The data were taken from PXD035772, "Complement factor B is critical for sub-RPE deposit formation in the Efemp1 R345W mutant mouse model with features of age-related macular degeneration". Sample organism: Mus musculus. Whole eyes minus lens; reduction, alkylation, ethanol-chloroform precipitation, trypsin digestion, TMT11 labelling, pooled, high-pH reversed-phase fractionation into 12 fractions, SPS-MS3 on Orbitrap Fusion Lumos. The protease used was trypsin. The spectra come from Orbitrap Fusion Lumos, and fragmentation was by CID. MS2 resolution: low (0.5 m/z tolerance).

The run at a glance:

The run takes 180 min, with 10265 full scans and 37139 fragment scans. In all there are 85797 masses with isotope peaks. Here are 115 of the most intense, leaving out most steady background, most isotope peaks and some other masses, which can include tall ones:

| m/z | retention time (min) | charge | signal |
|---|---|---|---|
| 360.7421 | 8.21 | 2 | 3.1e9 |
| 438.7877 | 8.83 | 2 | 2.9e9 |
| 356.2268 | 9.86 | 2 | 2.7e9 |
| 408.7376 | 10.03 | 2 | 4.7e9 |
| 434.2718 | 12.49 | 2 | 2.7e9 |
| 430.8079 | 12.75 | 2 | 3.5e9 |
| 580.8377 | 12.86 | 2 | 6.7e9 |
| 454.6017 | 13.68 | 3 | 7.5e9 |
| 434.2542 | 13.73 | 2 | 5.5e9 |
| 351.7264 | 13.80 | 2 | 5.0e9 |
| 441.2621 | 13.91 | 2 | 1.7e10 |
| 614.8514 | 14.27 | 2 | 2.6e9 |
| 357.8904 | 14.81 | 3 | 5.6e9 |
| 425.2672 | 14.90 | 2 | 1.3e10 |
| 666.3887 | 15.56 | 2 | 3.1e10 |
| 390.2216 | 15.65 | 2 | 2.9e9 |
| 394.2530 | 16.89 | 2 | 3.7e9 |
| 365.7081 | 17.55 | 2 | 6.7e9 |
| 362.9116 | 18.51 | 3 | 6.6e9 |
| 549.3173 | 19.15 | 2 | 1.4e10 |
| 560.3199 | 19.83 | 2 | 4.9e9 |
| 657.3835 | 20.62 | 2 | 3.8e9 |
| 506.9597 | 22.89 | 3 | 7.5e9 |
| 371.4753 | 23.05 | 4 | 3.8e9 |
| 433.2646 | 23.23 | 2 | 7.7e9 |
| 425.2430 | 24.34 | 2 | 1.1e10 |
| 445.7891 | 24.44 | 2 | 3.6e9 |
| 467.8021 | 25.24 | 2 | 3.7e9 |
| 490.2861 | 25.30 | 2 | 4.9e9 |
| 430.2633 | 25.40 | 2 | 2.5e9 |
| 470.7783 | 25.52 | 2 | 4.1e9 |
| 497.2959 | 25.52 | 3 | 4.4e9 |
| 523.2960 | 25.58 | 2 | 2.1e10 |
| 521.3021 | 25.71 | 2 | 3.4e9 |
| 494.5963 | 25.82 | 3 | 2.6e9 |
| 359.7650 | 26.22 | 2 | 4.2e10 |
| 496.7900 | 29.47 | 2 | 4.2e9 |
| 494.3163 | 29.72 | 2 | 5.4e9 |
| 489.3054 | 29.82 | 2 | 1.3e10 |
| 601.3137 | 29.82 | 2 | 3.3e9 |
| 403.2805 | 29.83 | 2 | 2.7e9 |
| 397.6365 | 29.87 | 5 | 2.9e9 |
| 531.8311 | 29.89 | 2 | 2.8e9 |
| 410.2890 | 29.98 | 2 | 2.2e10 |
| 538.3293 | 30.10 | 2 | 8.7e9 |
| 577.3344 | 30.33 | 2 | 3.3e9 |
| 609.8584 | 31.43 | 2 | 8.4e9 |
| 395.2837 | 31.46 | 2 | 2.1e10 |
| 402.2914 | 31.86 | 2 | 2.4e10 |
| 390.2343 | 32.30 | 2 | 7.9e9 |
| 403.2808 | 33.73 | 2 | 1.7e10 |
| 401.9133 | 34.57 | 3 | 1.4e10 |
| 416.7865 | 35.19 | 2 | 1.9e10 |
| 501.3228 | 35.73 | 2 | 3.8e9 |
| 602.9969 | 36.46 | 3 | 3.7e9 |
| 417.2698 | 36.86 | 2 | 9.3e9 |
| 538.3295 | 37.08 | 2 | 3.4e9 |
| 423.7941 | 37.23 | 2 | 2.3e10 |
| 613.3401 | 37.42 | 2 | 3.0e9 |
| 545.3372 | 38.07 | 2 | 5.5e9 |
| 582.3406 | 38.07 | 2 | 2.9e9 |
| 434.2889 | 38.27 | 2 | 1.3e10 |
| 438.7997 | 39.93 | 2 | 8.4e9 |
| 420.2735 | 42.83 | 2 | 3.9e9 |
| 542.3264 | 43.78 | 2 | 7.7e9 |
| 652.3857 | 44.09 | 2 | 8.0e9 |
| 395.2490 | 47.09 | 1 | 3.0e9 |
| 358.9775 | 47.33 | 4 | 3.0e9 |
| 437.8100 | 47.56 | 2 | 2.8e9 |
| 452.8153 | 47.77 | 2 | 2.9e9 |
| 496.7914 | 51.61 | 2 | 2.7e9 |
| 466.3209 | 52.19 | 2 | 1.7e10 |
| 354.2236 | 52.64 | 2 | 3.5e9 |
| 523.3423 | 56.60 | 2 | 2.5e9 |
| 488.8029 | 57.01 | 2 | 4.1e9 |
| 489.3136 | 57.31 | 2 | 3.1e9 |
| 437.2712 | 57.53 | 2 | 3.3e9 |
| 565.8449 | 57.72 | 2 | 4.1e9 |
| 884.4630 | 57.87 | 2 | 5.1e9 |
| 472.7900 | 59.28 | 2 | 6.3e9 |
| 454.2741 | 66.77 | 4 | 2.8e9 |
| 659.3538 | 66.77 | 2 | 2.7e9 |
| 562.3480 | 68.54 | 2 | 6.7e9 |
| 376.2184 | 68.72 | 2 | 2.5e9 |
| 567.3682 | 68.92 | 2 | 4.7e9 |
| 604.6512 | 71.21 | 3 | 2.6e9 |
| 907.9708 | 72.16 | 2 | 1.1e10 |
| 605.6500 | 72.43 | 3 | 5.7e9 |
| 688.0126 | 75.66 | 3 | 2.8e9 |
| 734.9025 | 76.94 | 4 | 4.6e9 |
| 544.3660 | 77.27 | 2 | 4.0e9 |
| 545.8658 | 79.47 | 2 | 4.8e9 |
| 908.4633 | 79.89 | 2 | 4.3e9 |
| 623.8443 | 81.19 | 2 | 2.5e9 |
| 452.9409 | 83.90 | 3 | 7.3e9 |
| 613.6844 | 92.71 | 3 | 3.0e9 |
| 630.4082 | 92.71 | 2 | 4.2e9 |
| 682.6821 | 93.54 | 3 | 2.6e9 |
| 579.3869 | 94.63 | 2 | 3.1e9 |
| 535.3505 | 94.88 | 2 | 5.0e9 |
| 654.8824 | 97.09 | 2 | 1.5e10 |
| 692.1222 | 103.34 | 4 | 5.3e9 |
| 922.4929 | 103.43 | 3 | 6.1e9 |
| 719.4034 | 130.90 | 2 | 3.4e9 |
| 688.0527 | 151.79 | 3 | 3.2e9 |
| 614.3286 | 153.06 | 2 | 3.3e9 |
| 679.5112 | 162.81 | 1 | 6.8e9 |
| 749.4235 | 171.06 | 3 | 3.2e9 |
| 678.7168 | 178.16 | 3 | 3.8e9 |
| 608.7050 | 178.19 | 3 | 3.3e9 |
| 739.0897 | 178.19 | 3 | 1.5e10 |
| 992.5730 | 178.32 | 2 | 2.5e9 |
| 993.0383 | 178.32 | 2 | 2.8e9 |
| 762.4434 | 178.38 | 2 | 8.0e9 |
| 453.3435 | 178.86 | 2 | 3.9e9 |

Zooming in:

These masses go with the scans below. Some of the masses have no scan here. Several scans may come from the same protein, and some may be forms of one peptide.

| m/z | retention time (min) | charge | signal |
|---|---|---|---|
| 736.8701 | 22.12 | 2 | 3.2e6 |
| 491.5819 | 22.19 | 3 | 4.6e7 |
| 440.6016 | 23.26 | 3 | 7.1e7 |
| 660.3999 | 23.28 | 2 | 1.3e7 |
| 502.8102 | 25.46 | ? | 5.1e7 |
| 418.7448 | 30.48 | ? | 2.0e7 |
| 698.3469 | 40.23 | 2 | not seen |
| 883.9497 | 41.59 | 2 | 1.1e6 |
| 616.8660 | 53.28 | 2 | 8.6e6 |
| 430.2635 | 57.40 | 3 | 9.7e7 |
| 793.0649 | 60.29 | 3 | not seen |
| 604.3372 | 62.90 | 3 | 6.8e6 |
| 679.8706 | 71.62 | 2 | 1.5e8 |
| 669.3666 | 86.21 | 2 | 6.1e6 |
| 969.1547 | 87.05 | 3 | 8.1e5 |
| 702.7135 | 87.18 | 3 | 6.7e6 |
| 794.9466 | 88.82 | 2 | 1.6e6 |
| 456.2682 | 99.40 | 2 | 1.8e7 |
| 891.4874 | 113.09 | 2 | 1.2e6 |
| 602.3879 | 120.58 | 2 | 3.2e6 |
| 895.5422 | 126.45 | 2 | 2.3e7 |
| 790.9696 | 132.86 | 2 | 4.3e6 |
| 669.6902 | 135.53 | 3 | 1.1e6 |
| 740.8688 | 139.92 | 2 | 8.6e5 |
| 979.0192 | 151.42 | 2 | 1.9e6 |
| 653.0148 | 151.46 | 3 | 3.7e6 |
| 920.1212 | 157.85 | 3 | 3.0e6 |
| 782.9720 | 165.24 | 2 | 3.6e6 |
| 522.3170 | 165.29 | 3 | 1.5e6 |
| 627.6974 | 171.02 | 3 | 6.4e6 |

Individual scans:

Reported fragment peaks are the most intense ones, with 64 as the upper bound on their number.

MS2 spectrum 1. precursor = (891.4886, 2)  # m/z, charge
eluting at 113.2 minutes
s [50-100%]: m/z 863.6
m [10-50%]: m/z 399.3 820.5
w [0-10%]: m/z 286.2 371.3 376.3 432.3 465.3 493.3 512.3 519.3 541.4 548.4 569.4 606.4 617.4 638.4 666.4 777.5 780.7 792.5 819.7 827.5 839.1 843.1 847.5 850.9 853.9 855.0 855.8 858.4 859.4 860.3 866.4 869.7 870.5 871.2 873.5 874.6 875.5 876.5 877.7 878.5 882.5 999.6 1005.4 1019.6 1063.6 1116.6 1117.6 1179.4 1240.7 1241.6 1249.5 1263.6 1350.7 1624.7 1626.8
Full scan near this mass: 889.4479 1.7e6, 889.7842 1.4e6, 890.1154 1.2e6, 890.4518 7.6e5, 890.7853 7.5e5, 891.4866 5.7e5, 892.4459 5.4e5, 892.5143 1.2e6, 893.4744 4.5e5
Peaks accounted for: 376.3: y1 +K[TMT6plex], 548.4: y3 +TA, 777.5: y5 +TQ, 1116.6: y8 +PLE, 1350.7: y10 +SF, 432.3: b2 +[TMT6plex]-SD, 666.4: b4 +SF, 1005.4: b7 +PLE, 859.4: b6-17, 882.5: prec-18^2, 860.3: b6-17 iso1, 1117.6: y8 iso1
Proposed sequence: [TMT6plex]-SDSFPLETQTAK[TMT6plex] 0.90

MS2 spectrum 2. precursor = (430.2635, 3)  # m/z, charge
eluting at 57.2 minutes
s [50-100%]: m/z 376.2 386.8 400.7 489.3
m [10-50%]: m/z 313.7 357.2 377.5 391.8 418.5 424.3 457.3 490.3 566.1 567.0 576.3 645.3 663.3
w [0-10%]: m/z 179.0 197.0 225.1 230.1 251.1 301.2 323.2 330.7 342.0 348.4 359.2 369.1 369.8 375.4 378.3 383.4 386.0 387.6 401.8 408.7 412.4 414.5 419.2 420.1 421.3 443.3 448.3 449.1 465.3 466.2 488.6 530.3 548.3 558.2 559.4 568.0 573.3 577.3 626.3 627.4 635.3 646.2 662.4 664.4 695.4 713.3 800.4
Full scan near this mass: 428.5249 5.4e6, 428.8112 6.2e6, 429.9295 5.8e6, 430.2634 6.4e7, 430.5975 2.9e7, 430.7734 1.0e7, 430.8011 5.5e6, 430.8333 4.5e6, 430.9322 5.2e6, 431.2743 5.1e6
Peaks accounted for: 376.2: y1 +K[TMT6plex], 489.3: y2 +L, 313.7: y3^2 +H, 357.2: y4^2 +S, 421.3: y5^2 +Q, 301.2: b1 +[TMT6plex]-A, 448.3: b2 +F, 576.3: b3 +Q, 663.3: b4 +S, 800.4: b5 +H, 400.7: b5^2, 457.3: b6^2 +L, 645.3: b4-18, 391.8: b5-18^2, 548.3: a3, 424.3: prec-18^3, 449.1: b2 iso1, 490.3: y2 iso1, 577.3: b3 iso1, 646.2: b4-18 iso1, 664.4: b4 iso1
Proposed sequence: [TMT6plex]-AFQSHLK[TMT6plex] 0.99

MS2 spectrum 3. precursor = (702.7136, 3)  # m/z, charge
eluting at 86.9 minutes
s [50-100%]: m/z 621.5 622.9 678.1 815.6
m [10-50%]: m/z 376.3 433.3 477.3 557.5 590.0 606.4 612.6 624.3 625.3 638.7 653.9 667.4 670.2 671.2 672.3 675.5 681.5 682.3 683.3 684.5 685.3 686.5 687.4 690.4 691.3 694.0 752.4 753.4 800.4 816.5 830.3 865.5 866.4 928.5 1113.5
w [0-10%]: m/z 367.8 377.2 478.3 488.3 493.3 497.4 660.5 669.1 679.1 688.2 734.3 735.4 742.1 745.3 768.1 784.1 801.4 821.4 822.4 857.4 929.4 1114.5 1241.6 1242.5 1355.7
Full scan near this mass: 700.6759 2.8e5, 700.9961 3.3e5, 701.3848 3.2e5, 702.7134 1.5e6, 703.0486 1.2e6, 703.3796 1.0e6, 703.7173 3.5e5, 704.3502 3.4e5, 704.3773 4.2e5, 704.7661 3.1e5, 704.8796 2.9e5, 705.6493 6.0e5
Peaks accounted for: 376.3: y1 +K[TMT6plex], 477.3: y2 +T, 624.3: y3 +M[Oxidation], 752.4: y4 +Q, 865.5: y5 +L, 433.3: y5^2, 497.4: y6^2 +Q, 590.0: y8^2 +GQ, 653.9: y9^2 +Q, 671.2: b4, 800.4: b5 +E, 928.5: b6 +Q, 493.3: b7^2 +G, 1113.5: b8 +Q, 557.5: b8^2, 1241.6: b9 +Q, 621.5: b9^2, 678.1: b10^2 +L, 742.1: b11^2 +Q, 815.6: b12^2 +M[Oxidation], 606.4: y3-18, 488.3: y6-18^2, 377.2: y1 iso1, 478.3: y2 iso1, 625.3: y3 iso1, 672.3: b4 iso1, 753.4: y4 iso1, 929.4: b6 iso1, 1114.5: b8 iso1
Proposed sequence: [TMT6plex]-AQLEEQGQQLQM[Oxidation]TK[TMT6plex] 0.99

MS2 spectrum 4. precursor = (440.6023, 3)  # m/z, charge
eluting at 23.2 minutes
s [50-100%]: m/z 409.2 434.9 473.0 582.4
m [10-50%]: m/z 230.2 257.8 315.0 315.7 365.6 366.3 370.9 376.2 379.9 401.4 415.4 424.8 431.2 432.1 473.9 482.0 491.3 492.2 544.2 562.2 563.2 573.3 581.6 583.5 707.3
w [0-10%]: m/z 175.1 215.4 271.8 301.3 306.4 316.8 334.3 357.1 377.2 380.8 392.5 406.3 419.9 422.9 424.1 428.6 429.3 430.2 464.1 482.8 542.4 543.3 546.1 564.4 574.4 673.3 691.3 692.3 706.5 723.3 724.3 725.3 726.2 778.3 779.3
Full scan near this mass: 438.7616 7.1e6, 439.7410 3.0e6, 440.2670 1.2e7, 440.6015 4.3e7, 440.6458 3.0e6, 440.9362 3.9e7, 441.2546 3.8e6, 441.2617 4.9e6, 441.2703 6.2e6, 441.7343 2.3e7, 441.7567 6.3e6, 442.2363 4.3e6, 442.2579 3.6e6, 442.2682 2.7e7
Peaks accounted for: 376.2: y1 +K[TMT6plex], 491.3: y2 +D, 691.3: y4 +SL, 778.3: y5 +S, 482.0: y7^2 +AL, 429.3: b3 +[TMT6plex]-GAA, 542.4: b4 +L, 271.8: b4^2, 415.4: b7^2 +SSL, 473.0: b8^2 +D, 406.3: b7-18^2, 434.9: prec-18^3, 377.2: y1 iso1, 492.2: y2 iso1
Proposed sequence: [TMT6plex]-GAALSSLDK[TMT6plex] 0.99

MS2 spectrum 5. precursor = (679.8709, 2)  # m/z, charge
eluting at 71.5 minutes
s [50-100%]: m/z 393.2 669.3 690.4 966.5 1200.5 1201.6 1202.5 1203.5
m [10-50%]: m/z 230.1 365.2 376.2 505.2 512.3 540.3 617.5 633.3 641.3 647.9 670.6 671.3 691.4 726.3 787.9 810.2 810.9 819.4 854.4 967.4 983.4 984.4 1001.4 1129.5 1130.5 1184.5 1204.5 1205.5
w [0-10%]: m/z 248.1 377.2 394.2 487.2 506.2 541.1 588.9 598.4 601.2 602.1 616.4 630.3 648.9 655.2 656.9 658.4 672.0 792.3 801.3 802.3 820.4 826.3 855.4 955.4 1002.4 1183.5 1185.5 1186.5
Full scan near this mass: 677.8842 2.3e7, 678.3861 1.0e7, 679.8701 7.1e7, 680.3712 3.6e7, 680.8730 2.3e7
Peaks accounted for: 376.2: y1 +K[TMT6plex], 505.2: y2 +E, 633.3: y3 +Q, 690.4: y4 +G, 819.4: y5 +E, 966.5: y6 +F, 393.2: b1 +[TMT6plex]-Y, 540.3: b2 +F, 669.3: b3 +E, 726.3: b4 +G, 854.4: b5 +Q, 983.4: b6 +E, 487.2: y2-18, 616.4: y3-17, 801.3: y5-18, 365.2: a1, 512.3: a2, 641.3: a3, 826.3: a5, 955.4: a6, 670.6: prec-18^2, 377.2: y1 iso1, 394.2: b1 iso1, 506.2: y2 iso1, 541.1: b2 iso1, 691.4: y4 iso1, 820.4: y5 iso1, 855.4: b5 iso1, 967.4: y6 iso1, 984.4: b6 iso1
Proposed sequence: [TMT6plex]-YFEGQEK[TMT6plex] 0.99

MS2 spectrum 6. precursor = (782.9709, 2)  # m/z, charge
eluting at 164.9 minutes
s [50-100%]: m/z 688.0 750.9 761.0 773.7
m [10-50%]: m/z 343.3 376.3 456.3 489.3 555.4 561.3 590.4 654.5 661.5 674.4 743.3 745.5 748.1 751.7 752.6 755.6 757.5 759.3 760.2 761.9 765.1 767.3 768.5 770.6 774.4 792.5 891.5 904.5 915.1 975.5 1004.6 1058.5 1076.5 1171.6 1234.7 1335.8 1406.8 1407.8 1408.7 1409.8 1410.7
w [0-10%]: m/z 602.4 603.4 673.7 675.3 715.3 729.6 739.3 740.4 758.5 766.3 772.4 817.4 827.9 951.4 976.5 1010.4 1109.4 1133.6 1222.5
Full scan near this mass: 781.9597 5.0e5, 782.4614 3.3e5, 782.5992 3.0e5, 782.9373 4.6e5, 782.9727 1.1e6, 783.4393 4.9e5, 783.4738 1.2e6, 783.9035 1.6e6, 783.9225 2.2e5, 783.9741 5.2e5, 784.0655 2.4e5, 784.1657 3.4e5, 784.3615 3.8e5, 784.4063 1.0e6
Peaks accounted for: 376.3: y1 +K[TMT6plex], 489.3: y2 +L, 590.4: y3 +T, 661.5: y4 +A, 792.5: y5 +M, 891.5: y6 +V, 1004.6: y7 +L, 1133.6: y8 +E, 1234.7: y9 +T, 561.3: b3 +[TMT6plex]-TTE, 674.4: b4 +L, 904.5: b6 +VM, 975.5: b7 +A, 1076.5: b8 +T, 1058.5: b8-18, 1171.6: b9-18, 773.7: prec-18^2, 675.3: b4 iso1, 976.5: b7 iso1
Proposed sequence: [TMT6plex]-TTELVMATLK[TMT6plex] 0.99

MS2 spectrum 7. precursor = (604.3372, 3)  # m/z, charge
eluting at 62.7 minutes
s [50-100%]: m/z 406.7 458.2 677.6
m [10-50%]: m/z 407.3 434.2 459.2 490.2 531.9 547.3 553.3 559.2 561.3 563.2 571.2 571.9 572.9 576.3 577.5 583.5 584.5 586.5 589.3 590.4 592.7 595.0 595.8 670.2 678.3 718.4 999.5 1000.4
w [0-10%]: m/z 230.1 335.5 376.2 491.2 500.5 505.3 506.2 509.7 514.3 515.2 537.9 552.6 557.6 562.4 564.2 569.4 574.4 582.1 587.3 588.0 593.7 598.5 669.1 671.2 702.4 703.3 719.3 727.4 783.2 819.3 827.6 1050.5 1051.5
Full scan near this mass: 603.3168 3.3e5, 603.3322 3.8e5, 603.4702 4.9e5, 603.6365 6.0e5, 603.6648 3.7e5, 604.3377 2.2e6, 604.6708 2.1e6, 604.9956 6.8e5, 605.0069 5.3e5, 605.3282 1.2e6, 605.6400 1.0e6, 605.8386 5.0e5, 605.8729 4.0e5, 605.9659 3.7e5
Peaks accounted for: 458.2: y4, 670.2: y6 +PD, 999.5: y9 +NTN, 500.5: y9^2, 557.6: y10^2 +D, 406.7: b5^2, 514.3: b7^2 +NT, 571.2: b8^2 +N, 677.6: b10^2 +PD, 434.2: y8-18^2, 598.5: prec-18^3, 459.2: y4 iso1, 671.2: y6 iso1
Proposed sequence: [TMT6plex]-RVVIDNTNPDVPSR 0.98

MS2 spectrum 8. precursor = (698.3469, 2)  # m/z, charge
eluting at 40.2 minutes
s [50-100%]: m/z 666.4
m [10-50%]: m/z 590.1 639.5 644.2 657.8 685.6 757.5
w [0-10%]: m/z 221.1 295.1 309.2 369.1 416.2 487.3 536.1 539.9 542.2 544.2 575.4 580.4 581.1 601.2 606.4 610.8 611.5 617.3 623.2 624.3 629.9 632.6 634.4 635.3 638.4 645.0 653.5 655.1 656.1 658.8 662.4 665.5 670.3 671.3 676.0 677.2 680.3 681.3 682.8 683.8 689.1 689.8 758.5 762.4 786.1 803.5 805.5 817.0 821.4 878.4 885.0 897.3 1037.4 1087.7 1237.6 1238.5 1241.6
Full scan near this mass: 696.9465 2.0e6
Peaks accounted for: 665.5: y5, 416.2: b2 +[TMT6plex]-EG, 634.4: b4 +AF, 617.3: b4-17, 635.3: b4 iso1
Proposed sequence: [TMT6plex]-EGAFPM[Oxidation]TQNR 0.90

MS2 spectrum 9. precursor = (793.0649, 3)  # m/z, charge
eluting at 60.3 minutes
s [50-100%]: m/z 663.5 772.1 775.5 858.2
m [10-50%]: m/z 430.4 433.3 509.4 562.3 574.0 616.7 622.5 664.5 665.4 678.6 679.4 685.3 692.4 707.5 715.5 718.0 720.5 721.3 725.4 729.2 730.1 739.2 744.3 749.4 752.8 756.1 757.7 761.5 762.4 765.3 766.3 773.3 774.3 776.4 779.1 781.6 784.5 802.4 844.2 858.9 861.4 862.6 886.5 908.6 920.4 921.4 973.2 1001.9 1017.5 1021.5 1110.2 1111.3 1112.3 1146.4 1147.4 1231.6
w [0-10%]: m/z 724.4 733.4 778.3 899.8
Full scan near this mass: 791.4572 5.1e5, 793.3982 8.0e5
Peaks accounted for: 433.3: y2 +GK[TMT6plex], 562.3: y3 +E, 663.5: y4 +T, 920.4: y6 +EQ, 1021.5: y7 +T, 1231.6: y9 +PL, 616.7: y9^2, 1017.5: b6, 509.4: b6^2, 1146.4: b7 +E, 574.0: b7^2, 622.5: b8^2 +P, 858.2: b12^2, 908.6: b13^2 +T, 973.2: b14^2 +E, 720.5: b10-18^2, 664.5: y4 iso1, 921.4: y6 iso1, 1147.4: b7 iso1
Proposed sequence: [TMT6plex]-DREEEEEPLTEQTEGK[TMT6plex] 0.99

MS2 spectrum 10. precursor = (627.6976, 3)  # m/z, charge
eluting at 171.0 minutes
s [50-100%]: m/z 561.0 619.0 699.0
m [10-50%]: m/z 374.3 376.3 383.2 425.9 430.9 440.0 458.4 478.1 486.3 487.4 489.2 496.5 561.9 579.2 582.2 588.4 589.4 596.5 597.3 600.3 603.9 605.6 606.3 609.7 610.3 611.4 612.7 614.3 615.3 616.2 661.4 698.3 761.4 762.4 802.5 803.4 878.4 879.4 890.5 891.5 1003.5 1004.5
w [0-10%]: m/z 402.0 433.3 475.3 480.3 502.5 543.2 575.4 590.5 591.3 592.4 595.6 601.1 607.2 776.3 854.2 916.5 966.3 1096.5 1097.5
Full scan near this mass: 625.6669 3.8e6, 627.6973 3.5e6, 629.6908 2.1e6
Peaks accounted for: 486.3: y4, 614.3: y5 +Q, 761.4: y6 +F, 890.5: y7 +E, 1003.5: y8 +I, 502.5: y8^2, 480.3: b2 +[TMT6plex]-HL, 383.2: b5^2 +PTS, 878.4: b6 +I, 440.0: b6^2, 496.5: b7^2 +I, 561.0: b8^2 +E, 698.3: b10^2 +FQ, 854.2: b13^2 +PTL, 487.4: y4 iso1
Proposed sequence: [TMT6plex]-HLPTSIIEFQPTLR 0.99

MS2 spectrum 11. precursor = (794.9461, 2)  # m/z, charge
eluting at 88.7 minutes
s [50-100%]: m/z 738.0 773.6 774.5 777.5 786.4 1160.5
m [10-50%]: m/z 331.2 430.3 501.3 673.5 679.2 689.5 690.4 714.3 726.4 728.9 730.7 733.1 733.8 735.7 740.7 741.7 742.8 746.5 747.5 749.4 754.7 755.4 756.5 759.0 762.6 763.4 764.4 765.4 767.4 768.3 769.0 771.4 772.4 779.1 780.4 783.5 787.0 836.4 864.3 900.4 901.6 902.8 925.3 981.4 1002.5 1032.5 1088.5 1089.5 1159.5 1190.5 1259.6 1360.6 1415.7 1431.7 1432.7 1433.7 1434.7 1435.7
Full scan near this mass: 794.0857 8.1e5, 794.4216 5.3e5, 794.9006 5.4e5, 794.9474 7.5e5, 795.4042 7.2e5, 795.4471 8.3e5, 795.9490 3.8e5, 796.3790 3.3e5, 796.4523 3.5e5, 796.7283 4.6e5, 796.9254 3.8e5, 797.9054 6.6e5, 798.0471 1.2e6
Peaks accounted for: 689.5: y6, 1088.5: y11, 1159.5: y12 +A, 331.2: b1 +[TMT6plex]-T, 430.3: b2 +V, 501.3: b3 +A, 771.4: b7, 900.4: b8 or y8-17, 786.4: prec-18^2
Proposed sequence: [TMT6plex]-TVAGGGVETVSNLR 0.90

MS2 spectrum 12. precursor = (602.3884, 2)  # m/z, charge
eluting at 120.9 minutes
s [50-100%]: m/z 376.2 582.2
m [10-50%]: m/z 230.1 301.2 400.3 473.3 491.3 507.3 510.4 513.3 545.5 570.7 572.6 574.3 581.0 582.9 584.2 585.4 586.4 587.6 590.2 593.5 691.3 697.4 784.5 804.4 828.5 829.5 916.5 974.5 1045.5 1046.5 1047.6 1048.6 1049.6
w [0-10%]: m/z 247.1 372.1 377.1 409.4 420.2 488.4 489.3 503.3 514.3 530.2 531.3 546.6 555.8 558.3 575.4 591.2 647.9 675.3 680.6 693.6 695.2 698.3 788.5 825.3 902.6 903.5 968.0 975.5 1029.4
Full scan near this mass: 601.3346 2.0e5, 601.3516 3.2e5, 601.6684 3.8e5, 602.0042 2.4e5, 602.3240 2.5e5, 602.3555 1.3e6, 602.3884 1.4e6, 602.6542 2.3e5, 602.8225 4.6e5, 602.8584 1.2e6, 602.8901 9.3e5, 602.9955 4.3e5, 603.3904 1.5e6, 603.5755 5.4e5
Peaks accounted for: 376.2: y1 +K[TMT6plex], 491.3: y2 +D, 691.3: y4 +SL, 804.4: y5 +L, 903.5: y6 +V, 301.2: b1 +[TMT6plex]-A, 400.3: b2 +V, 513.3: b3 +L, 828.5: b6 +SLD, 593.5: prec-18^2, 377.1: y1 iso1, 514.3: b3 iso1, 829.5: b6 iso1
Proposed sequence: [TMT6plex]-AVLSLDK[TMT6plex] 0.90

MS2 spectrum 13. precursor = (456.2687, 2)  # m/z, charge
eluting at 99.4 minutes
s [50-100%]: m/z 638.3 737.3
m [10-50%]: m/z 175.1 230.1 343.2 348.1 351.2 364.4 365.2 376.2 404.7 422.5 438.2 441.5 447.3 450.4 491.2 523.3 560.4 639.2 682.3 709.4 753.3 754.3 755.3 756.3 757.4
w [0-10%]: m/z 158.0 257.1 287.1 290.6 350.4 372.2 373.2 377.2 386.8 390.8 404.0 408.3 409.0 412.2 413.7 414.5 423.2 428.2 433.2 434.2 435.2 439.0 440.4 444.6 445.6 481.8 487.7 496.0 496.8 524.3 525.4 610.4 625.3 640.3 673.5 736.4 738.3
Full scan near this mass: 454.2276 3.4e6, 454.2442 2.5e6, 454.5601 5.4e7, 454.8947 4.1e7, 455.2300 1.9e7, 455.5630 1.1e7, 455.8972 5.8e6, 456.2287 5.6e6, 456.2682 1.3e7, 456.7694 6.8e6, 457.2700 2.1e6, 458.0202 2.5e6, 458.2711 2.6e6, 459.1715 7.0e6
Peaks accounted for: no ion series assigned
Proposed sequence: no confident match

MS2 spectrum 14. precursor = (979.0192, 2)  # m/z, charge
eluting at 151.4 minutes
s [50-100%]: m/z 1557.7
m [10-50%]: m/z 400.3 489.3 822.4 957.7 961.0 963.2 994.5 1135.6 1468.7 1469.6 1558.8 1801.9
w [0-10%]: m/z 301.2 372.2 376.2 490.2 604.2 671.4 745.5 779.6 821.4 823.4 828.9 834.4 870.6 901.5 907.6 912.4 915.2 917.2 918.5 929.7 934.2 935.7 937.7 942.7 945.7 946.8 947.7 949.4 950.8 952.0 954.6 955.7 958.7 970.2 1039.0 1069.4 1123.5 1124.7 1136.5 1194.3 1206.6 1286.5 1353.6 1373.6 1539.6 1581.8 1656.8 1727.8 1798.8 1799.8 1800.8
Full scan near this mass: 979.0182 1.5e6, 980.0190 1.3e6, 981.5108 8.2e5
Peaks accounted for: 376.2: y1 +K[TMT6plex], 489.3: y2 +L, 604.2: y3 +D, 822.4: y5 +AF, 994.5: y7 +GD, 1123.5: y8 +E, 1286.5: y9 +Y, 1373.6: y10 +S, 1557.7: y12 +PS, 1656.8: y13 +V, 828.9: y13^2, 301.2: b1 +[TMT6plex]-A, 400.3: b2 +V, 671.4: b5 +PSS, 834.4: b6 +Y, 1135.6: b9 +EGD, 1206.6: b10 +A, 1353.6: b11 +F, 1468.7: b12 +D, 1581.8: b13 +L, 1539.6: y12-18, 372.2: a2, 970.2: prec-18^2, 490.2: y2 iso1, 823.4: y5 iso1, 1124.7: y8 iso1, 1136.5: b9 iso1, 1469.6: b12 iso1, 1558.8: y12 iso1
Proposed sequence: [TMT6plex]-AVPSSYEGDAFDLK[TMT6plex] 0.99

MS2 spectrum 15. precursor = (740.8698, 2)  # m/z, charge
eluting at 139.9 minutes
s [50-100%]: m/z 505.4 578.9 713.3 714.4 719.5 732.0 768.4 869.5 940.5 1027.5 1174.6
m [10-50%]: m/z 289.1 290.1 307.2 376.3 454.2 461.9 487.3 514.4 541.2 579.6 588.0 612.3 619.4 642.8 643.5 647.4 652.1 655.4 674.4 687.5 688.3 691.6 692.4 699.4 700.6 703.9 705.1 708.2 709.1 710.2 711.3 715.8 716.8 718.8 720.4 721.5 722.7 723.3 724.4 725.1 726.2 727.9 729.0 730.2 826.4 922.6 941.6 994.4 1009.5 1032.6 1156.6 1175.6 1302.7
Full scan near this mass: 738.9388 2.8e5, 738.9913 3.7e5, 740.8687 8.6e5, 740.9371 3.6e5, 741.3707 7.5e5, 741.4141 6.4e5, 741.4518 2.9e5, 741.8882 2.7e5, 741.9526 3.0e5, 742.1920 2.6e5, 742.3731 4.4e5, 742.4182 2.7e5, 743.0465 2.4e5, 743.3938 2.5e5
Peaks accounted for: 307.2: y2 +QC[Carbamidomethyl], 454.2: y3 +F, 541.2: y4 +S, 612.3: y5 +A, 713.3: y6 +T, 826.4: y7 +L, 994.4: y9 +PA, 487.3: b3 +[TMT6plex]-ADA, 655.4: b5 +PA, 768.4: b6 +L, 869.5: b7 +T, 940.5: b8 +A, 1027.5: b9 +S, 1174.6: b10 +F, 1302.7: b11 +Q, 289.1: y2-18, 290.1: y2-17, 922.6: b8-18, 1009.5: b9-18, 1156.6: b10-18, 732.0: prec-18^2, 941.6: b8 iso1, 1175.6: b10 iso1
Proposed sequence: [TMT6plex]-ADAPALTASFQC[Carbamidomethyl] 0.99

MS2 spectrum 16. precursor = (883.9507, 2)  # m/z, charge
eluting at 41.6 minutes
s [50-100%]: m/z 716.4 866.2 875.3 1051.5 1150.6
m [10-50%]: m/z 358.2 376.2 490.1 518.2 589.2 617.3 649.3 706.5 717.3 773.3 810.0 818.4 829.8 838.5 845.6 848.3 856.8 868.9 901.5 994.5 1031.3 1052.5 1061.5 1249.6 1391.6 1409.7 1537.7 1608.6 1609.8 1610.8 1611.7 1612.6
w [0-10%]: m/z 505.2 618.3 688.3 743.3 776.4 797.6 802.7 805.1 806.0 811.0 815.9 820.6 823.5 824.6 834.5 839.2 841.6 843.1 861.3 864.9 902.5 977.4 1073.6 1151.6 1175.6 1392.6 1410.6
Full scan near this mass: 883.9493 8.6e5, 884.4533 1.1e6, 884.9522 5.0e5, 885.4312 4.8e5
Peaks accounted for: 376.2: y1 +K[TMT6plex], 505.2: y2 +E, 649.3: y4 +GS, 706.5: y5 +G, 994.5: y7 +QC[Carbamidomethyl], 1051.5: y8 +G, 1150.6: y9 +V, 1249.6: y10 +V, 1409.7: y11 +C[Carbamidomethyl], 358.2: b1 +[TMT6plex]-Q, 518.2: b2 +C[Carbamidomethyl], 617.3: b3 +V, 716.4: b4 +V, 773.3: b5 +G, 901.5: b6 +Q, 1061.5: b7 +C[Carbamidomethyl], 1175.6: b9 +GG, 1391.6: b11 +SE, 977.4: y7-17, 490.1: a2, 589.2: a3, 688.3: a4 or y5-18, 875.3: prec-18^2, 618.3: b3 iso1, 717.3: b4 iso1, 902.5: b6 iso1, 1052.5: y8 iso1, 1151.6: y9 iso1, 1410.6: y11 iso1
Proposed sequence: [TMT6plex]-QC[Carbamidomethyl]VVGQC[Carbamidomethyl]GGSEK[TMT6plex] 0.99

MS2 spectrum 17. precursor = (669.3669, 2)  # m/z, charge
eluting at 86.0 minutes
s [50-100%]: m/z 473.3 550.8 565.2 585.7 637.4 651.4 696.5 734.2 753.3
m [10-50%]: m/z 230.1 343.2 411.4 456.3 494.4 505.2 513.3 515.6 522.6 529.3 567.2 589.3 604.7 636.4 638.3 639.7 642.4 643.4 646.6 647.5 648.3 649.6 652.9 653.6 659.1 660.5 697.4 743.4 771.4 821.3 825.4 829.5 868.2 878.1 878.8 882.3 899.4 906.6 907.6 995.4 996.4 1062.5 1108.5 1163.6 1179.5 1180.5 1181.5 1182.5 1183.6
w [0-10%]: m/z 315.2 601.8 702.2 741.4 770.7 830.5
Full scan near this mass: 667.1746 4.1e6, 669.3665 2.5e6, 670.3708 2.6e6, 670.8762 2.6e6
Peaks accounted for: 567.2: y4, 825.4: y6 +EE, 882.3: y7 +G, 995.4: y8 +L, 343.2: b1 +[TMT6plex]-I, 456.3: b2 +L, 513.3: b3 +G, 642.4: b4 +E, 771.4: b5 +E, 899.4: b6 +Q, 1062.5: b7 +Y, 1163.6: b8 +T, 315.2: a1, 660.5: prec-18^2, 643.4: b4 iso1, 996.4: y8 iso1
Proposed sequence: [TMT6plex]-ILGEEQYTR 0.99

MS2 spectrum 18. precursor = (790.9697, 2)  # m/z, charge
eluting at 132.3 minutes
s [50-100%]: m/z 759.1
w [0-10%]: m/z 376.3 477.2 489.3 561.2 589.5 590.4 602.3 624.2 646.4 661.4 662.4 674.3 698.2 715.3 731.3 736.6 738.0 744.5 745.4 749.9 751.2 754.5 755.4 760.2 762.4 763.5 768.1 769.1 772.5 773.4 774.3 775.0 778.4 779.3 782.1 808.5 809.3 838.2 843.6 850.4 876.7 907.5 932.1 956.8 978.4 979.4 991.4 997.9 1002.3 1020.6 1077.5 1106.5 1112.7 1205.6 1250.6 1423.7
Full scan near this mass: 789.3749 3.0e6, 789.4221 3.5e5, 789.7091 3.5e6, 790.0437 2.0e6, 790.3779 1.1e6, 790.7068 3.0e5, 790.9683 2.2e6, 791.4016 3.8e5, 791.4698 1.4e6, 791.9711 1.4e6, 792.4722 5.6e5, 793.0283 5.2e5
Compared with scan 6, this peptide measures about 16.00 Da heavier. Recurring here: scan 6's b3, b4, y1, y3 and y4.
Peaks accounted for: 376.3: y1 +K[TMT6plex], 590.4: y3 +TL, 661.4: y4 +A, 561.2: b3 +[TMT6plex]-TTE, 674.3: b4 +L, 773.4: b5 +V, 745.4: a5, 782.1: prec-18^2, 662.4: y4 iso1, 774.3: b5 iso1
Proposed sequence: [TMT6plex]-TTELVM[Oxidation]ATLK[TMT6plex] 0.90

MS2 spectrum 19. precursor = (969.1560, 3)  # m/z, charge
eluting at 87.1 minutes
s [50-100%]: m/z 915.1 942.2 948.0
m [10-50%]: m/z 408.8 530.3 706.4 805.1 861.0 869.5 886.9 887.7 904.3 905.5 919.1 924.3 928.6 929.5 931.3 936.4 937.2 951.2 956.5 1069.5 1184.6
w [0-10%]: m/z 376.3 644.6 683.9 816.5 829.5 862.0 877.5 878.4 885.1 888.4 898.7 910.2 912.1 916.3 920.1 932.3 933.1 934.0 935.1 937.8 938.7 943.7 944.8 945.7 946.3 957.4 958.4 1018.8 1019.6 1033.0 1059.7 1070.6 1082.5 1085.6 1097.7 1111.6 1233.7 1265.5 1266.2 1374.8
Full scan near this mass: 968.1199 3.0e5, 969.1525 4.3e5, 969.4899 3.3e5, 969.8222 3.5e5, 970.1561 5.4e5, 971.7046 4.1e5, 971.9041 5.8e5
Peaks accounted for: 376.3: y1 +K[TMT6plex], 706.4: y4 +SQD, 869.5: y5 +Y, 956.5: y6 +S, 1069.5: y7 +I, 1184.6: y8 +D, 924.3: y14^2, 816.5: b3 +[TMT6plex]-K[TMT6plex]ND, 408.8: b3^2, 1059.7: b5 +QD, 530.3: b5^2, 644.6: b7^2 +NN, 1374.8: b8 +S, 805.1: b10^2 +SM[Oxidation], 919.1: b12^2 +ID, 1265.5: b18^2, 915.1: y14-18^2, 910.2: b12-18^2, 957.4: y6 iso1, 1070.6: y7 iso1
Proposed sequence: [TMT6plex]-K[TMT6plex]NDQDNNSSM[Oxidation]IDISYSQDK[TMT6plex] 0.99

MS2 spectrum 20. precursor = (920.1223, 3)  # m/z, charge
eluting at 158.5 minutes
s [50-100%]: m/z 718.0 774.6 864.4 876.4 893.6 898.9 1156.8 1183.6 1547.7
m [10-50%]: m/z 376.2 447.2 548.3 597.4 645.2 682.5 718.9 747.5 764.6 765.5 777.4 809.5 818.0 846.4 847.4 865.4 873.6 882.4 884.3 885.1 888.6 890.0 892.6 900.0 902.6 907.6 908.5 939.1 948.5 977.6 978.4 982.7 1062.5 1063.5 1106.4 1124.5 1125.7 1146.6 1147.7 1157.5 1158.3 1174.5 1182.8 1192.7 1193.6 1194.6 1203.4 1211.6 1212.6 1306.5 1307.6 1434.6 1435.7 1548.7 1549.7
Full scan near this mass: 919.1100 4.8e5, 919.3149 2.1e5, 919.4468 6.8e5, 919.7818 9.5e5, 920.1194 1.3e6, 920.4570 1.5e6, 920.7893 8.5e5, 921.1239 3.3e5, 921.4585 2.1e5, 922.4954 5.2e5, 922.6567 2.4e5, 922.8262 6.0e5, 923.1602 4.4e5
Peaks accounted for: 376.2: y1 +K[TMT6plex], 447.2: y2 +A, 548.3: y3 +T, 777.4: y5 +DN, 864.4: y6 +S, 977.6: y7 +L, 1124.5: y8 +M[Oxidation], 1211.6: y9 +S, 747.5: b5, 876.4: b6 +E, 1062.5: b8 +GE, 1306.5: b10 +DE, 682.5: b11^2 +G, 1434.6: b12 +A, 718.0: b12^2, 1547.7: b13 +I, 774.6: b13^2, 818.0: b14^2 +S, 1156.8: b20^2, 846.4: y6-18, 1194.6: y9-17, 882.4: b15-18^2, 939.1: b16-18^2, 982.7: b17-18^2, 1147.7: b20-18^2, 1106.4: b19^2 or y8-18, 865.4: y6 iso1, 978.4: y7 iso1, 1063.5: b8 iso1, 1212.6: y9 iso1, 1548.7: b13 iso1
Proposed sequence: [TMT6plex]-SIM[Oxidation]GLEGEDEGAISM[Oxidation]LSDNTAK[TMT6plex] 0.99

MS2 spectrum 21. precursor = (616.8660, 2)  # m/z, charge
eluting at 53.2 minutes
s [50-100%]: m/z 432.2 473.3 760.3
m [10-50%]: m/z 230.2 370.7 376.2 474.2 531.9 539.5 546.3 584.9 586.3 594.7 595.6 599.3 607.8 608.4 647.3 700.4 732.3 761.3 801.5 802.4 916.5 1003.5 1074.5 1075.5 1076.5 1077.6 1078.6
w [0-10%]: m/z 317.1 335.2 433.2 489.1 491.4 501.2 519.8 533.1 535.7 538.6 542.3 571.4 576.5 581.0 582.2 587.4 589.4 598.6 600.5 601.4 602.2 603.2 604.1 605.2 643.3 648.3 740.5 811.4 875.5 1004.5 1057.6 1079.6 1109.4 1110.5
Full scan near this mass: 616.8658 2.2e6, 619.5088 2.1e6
Peaks accounted for: 376.2: y1 +K[TMT6plex], 473.3: y2 +P, 586.3: y3 +L, 700.4: y4 +N, 801.5: y5 +T, 916.5: y6 +D, 317.1: b1 +[TMT6plex]-S, 432.2: b2 +D, 647.3: b4 +TN, 760.3: b5 +L, 732.3: a5, 607.8: prec-18^2, 433.2: b2 iso1, 474.2: y2 iso1, 587.4: y3 iso1, 648.3: b4 iso1, 761.3: b5 iso1, 802.4: y5 iso1
Proposed sequence: [TMT6plex]-SDTNLPK[TMT6plex] 0.99

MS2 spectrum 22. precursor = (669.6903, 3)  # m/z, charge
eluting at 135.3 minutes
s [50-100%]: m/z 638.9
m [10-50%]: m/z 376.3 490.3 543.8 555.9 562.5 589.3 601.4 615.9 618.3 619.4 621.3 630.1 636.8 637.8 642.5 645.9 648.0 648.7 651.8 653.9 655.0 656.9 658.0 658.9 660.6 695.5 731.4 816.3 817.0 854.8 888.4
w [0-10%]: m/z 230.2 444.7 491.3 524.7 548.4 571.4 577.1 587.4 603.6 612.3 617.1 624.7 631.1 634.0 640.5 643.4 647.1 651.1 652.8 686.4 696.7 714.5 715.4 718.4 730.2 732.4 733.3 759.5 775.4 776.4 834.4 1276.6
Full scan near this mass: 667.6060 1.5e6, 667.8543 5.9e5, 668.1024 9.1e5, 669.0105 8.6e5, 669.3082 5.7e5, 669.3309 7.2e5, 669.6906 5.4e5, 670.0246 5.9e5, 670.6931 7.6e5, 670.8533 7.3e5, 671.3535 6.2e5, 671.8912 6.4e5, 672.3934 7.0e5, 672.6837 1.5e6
Peaks accounted for: 376.3: y1 +K[TMT6plex], 490.3: y2 +N, 618.3: y3 +Q, 731.4: y4 +L, 775.4: b5, 888.4: b6 +L, 444.7: b6^2, 524.7: b7^2 +C[Carbamidomethyl], 589.3: b8^2 +E, 1276.6: b9 +V, 638.9: b9^2, 695.5: b10^2 +L, 759.5: b11^2 +Q, 816.3: b12^2 +N, 601.4: y3-17, 714.5: y4-17, 686.4: b10-18^2, 491.3: y2 iso1, 619.4: y3 iso1, 732.4: y4 iso1
Proposed sequence: [TMT6plex]-SNESQLC[Carbamidomethyl]EVLQNK[TMT6plex] 0.99

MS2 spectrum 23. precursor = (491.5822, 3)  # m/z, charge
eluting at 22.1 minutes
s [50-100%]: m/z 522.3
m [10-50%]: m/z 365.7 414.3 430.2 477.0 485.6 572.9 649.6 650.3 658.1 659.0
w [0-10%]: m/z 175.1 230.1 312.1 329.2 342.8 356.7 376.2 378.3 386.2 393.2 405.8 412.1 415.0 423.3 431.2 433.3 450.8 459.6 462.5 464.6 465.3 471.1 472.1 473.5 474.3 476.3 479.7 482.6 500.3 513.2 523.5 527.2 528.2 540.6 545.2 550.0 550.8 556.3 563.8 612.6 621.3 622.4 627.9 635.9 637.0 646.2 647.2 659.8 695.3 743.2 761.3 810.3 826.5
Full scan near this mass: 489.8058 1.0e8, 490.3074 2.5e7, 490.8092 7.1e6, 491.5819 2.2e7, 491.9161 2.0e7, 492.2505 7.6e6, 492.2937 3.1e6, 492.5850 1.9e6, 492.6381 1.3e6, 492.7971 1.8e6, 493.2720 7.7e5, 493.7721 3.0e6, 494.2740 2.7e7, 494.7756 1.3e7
Peaks accounted for: 175.1: y1 +R, 329.2: y3 +PG, 430.2: y4 +T, 545.2: y5 +D, 646.2: y6 +T, 761.3: y7 +D, 459.6: y8^2 +R, 393.2: b1 +[TMT6plex]-Y, 556.3: b2 +Y, 414.3: b4^2 +RD, 522.3: b6^2 +TD, 572.9: b7^2 +T, 621.3: b8^2 +P, 649.6: b9^2 +G, 412.1: y4-18, 527.2: y5-18, 695.3: b3-17, 485.6: prec-18^3, 431.2: y4 iso1, 647.2: y6 iso1
Proposed sequence: [TMT6plex]-YYRDTDTPGR 0.99

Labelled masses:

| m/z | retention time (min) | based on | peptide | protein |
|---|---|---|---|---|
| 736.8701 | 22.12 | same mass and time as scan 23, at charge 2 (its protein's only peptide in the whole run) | [TMT6plex]-YYRDTDTPGR | Prph2 (rests on one peptide) |
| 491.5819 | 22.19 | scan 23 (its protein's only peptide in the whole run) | [TMT6plex]-YYRDTDTPGR | Prph2 (rests on one peptide) |
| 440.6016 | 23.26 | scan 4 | [TMT6plex]-GAALSSLDK[TMT6plex] | Tanc1 |
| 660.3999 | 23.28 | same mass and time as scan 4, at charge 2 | [TMT6plex]-GAALSSLDK[TMT6plex] | Tanc1 |
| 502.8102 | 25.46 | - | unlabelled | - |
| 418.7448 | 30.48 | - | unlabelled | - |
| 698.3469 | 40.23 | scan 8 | [TMT6plex]-EGAFPM[Oxidation]TQNR | Cog1 |
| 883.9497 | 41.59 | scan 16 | [TMT6plex]-QC[Carbamidomethyl]VVGQC[Carbamidomethyl]GGSEK[TMT6plex] | Cog1 |
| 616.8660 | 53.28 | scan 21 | [TMT6plex]-SDTNLPK[TMT6plex] | Dync2h1 |
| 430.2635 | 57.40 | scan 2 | [TMT6plex]-AFQSHLK[TMT6plex] | Synj1 |
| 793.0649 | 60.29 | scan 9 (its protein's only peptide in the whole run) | [TMT6plex]-DREEEEEPLTEQTEGK[TMT6plex] | Wdr81 (rests on one peptide) |
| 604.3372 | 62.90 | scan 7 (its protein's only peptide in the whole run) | [TMT6plex]-RVVIDNTNPDVPSR | Pnkp (rests on one peptide) |
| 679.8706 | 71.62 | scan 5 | [TMT6plex]-YFEGQEK[TMT6plex] | Col4a2 |
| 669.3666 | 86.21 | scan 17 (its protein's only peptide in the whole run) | [TMT6plex]-ILGEEQYTR | Prkn (rests on one peptide) |
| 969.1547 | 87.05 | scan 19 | [TMT6plex]-K[TMT6plex]NDQDNNSSM[Oxidation]IDISYSQDK[TMT6plex] | Vps13c |
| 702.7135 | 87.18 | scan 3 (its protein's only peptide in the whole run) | [TMT6plex]-AQLEEQGQQLQM[Oxidation]TK[TMT6plex] | Fyco1 (rests on one peptide) |
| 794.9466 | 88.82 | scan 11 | [TMT6plex]-TVAGGGVETVSNLR | Dync2h1 |
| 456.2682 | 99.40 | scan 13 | unlabelled | - |
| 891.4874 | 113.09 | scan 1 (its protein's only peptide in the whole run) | [TMT6plex]-SDSFPLETQTAK[TMT6plex] | Crybg3 (rests on one peptide) |
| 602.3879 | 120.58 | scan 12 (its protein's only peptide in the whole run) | [TMT6plex]-AVLSLDK[TMT6plex] | Trappc14 (rests on one peptide) |
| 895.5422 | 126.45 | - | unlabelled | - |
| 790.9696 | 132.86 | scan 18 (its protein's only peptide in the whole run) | [TMT6plex]-TTELVM[Oxidation]ATLK[TMT6plex] | Uqcc3 (rests on one peptide) |
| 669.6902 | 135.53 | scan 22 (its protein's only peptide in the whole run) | [TMT6plex]-SNESQLC[Carbamidomethyl]EVLQNK[TMT6plex] | Parp9 (rests on one peptide) |
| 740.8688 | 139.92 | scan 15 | [TMT6plex]-ADAPALTASFQC[Carbamidomethyl] | Vps13c |
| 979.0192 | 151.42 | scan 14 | [TMT6plex]-AVPSSYEGDAFDLK[TMT6plex] | Vps13c |
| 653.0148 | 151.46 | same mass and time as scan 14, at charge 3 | [TMT6plex]-AVPSSYEGDAFDLK[TMT6plex] | Vps13c |
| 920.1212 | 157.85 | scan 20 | [TMT6plex]-SIM[Oxidation]GLEGEDEGAISM[Oxidation]LSDNTAK[TMT6plex] | Scfd1 |
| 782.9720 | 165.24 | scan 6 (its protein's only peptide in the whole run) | [TMT6plex]-TTELVMATLK[TMT6plex] | Uqcc3 (rests on one peptide) |
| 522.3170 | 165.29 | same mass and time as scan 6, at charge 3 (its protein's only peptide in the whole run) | [TMT6plex]-TTELVMATLK[TMT6plex] | Uqcc3 (rests on one peptide) |
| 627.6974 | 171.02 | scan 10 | [TMT6plex]-HLPTSIIEFQPTLR | Cog1 |

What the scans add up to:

- Scans 8, 10 and 16: 3 peptides of Conserved oligomeric Golgi complex subunit 1 (Cog1, Q9Z160). These scans cover residues 322-335, 628-639 and 794-803 of its 980 residues.
- Scans 11 and 21: 2 peptides of Cytoplasmic dynein 2 heavy chain 1 (Dync2h1, Q45VK7). These scans cover residues 152-158 and 999-1012 of its 4306 residues.
- Scans 14, 15 and 19: 3 peptides of Intermembrane lipid transfer protein VPS13C (Vps13c, Q8BX70). These scans cover residues 1584-1597, 2013-2031 and 2118-2129 of its 3748 residues.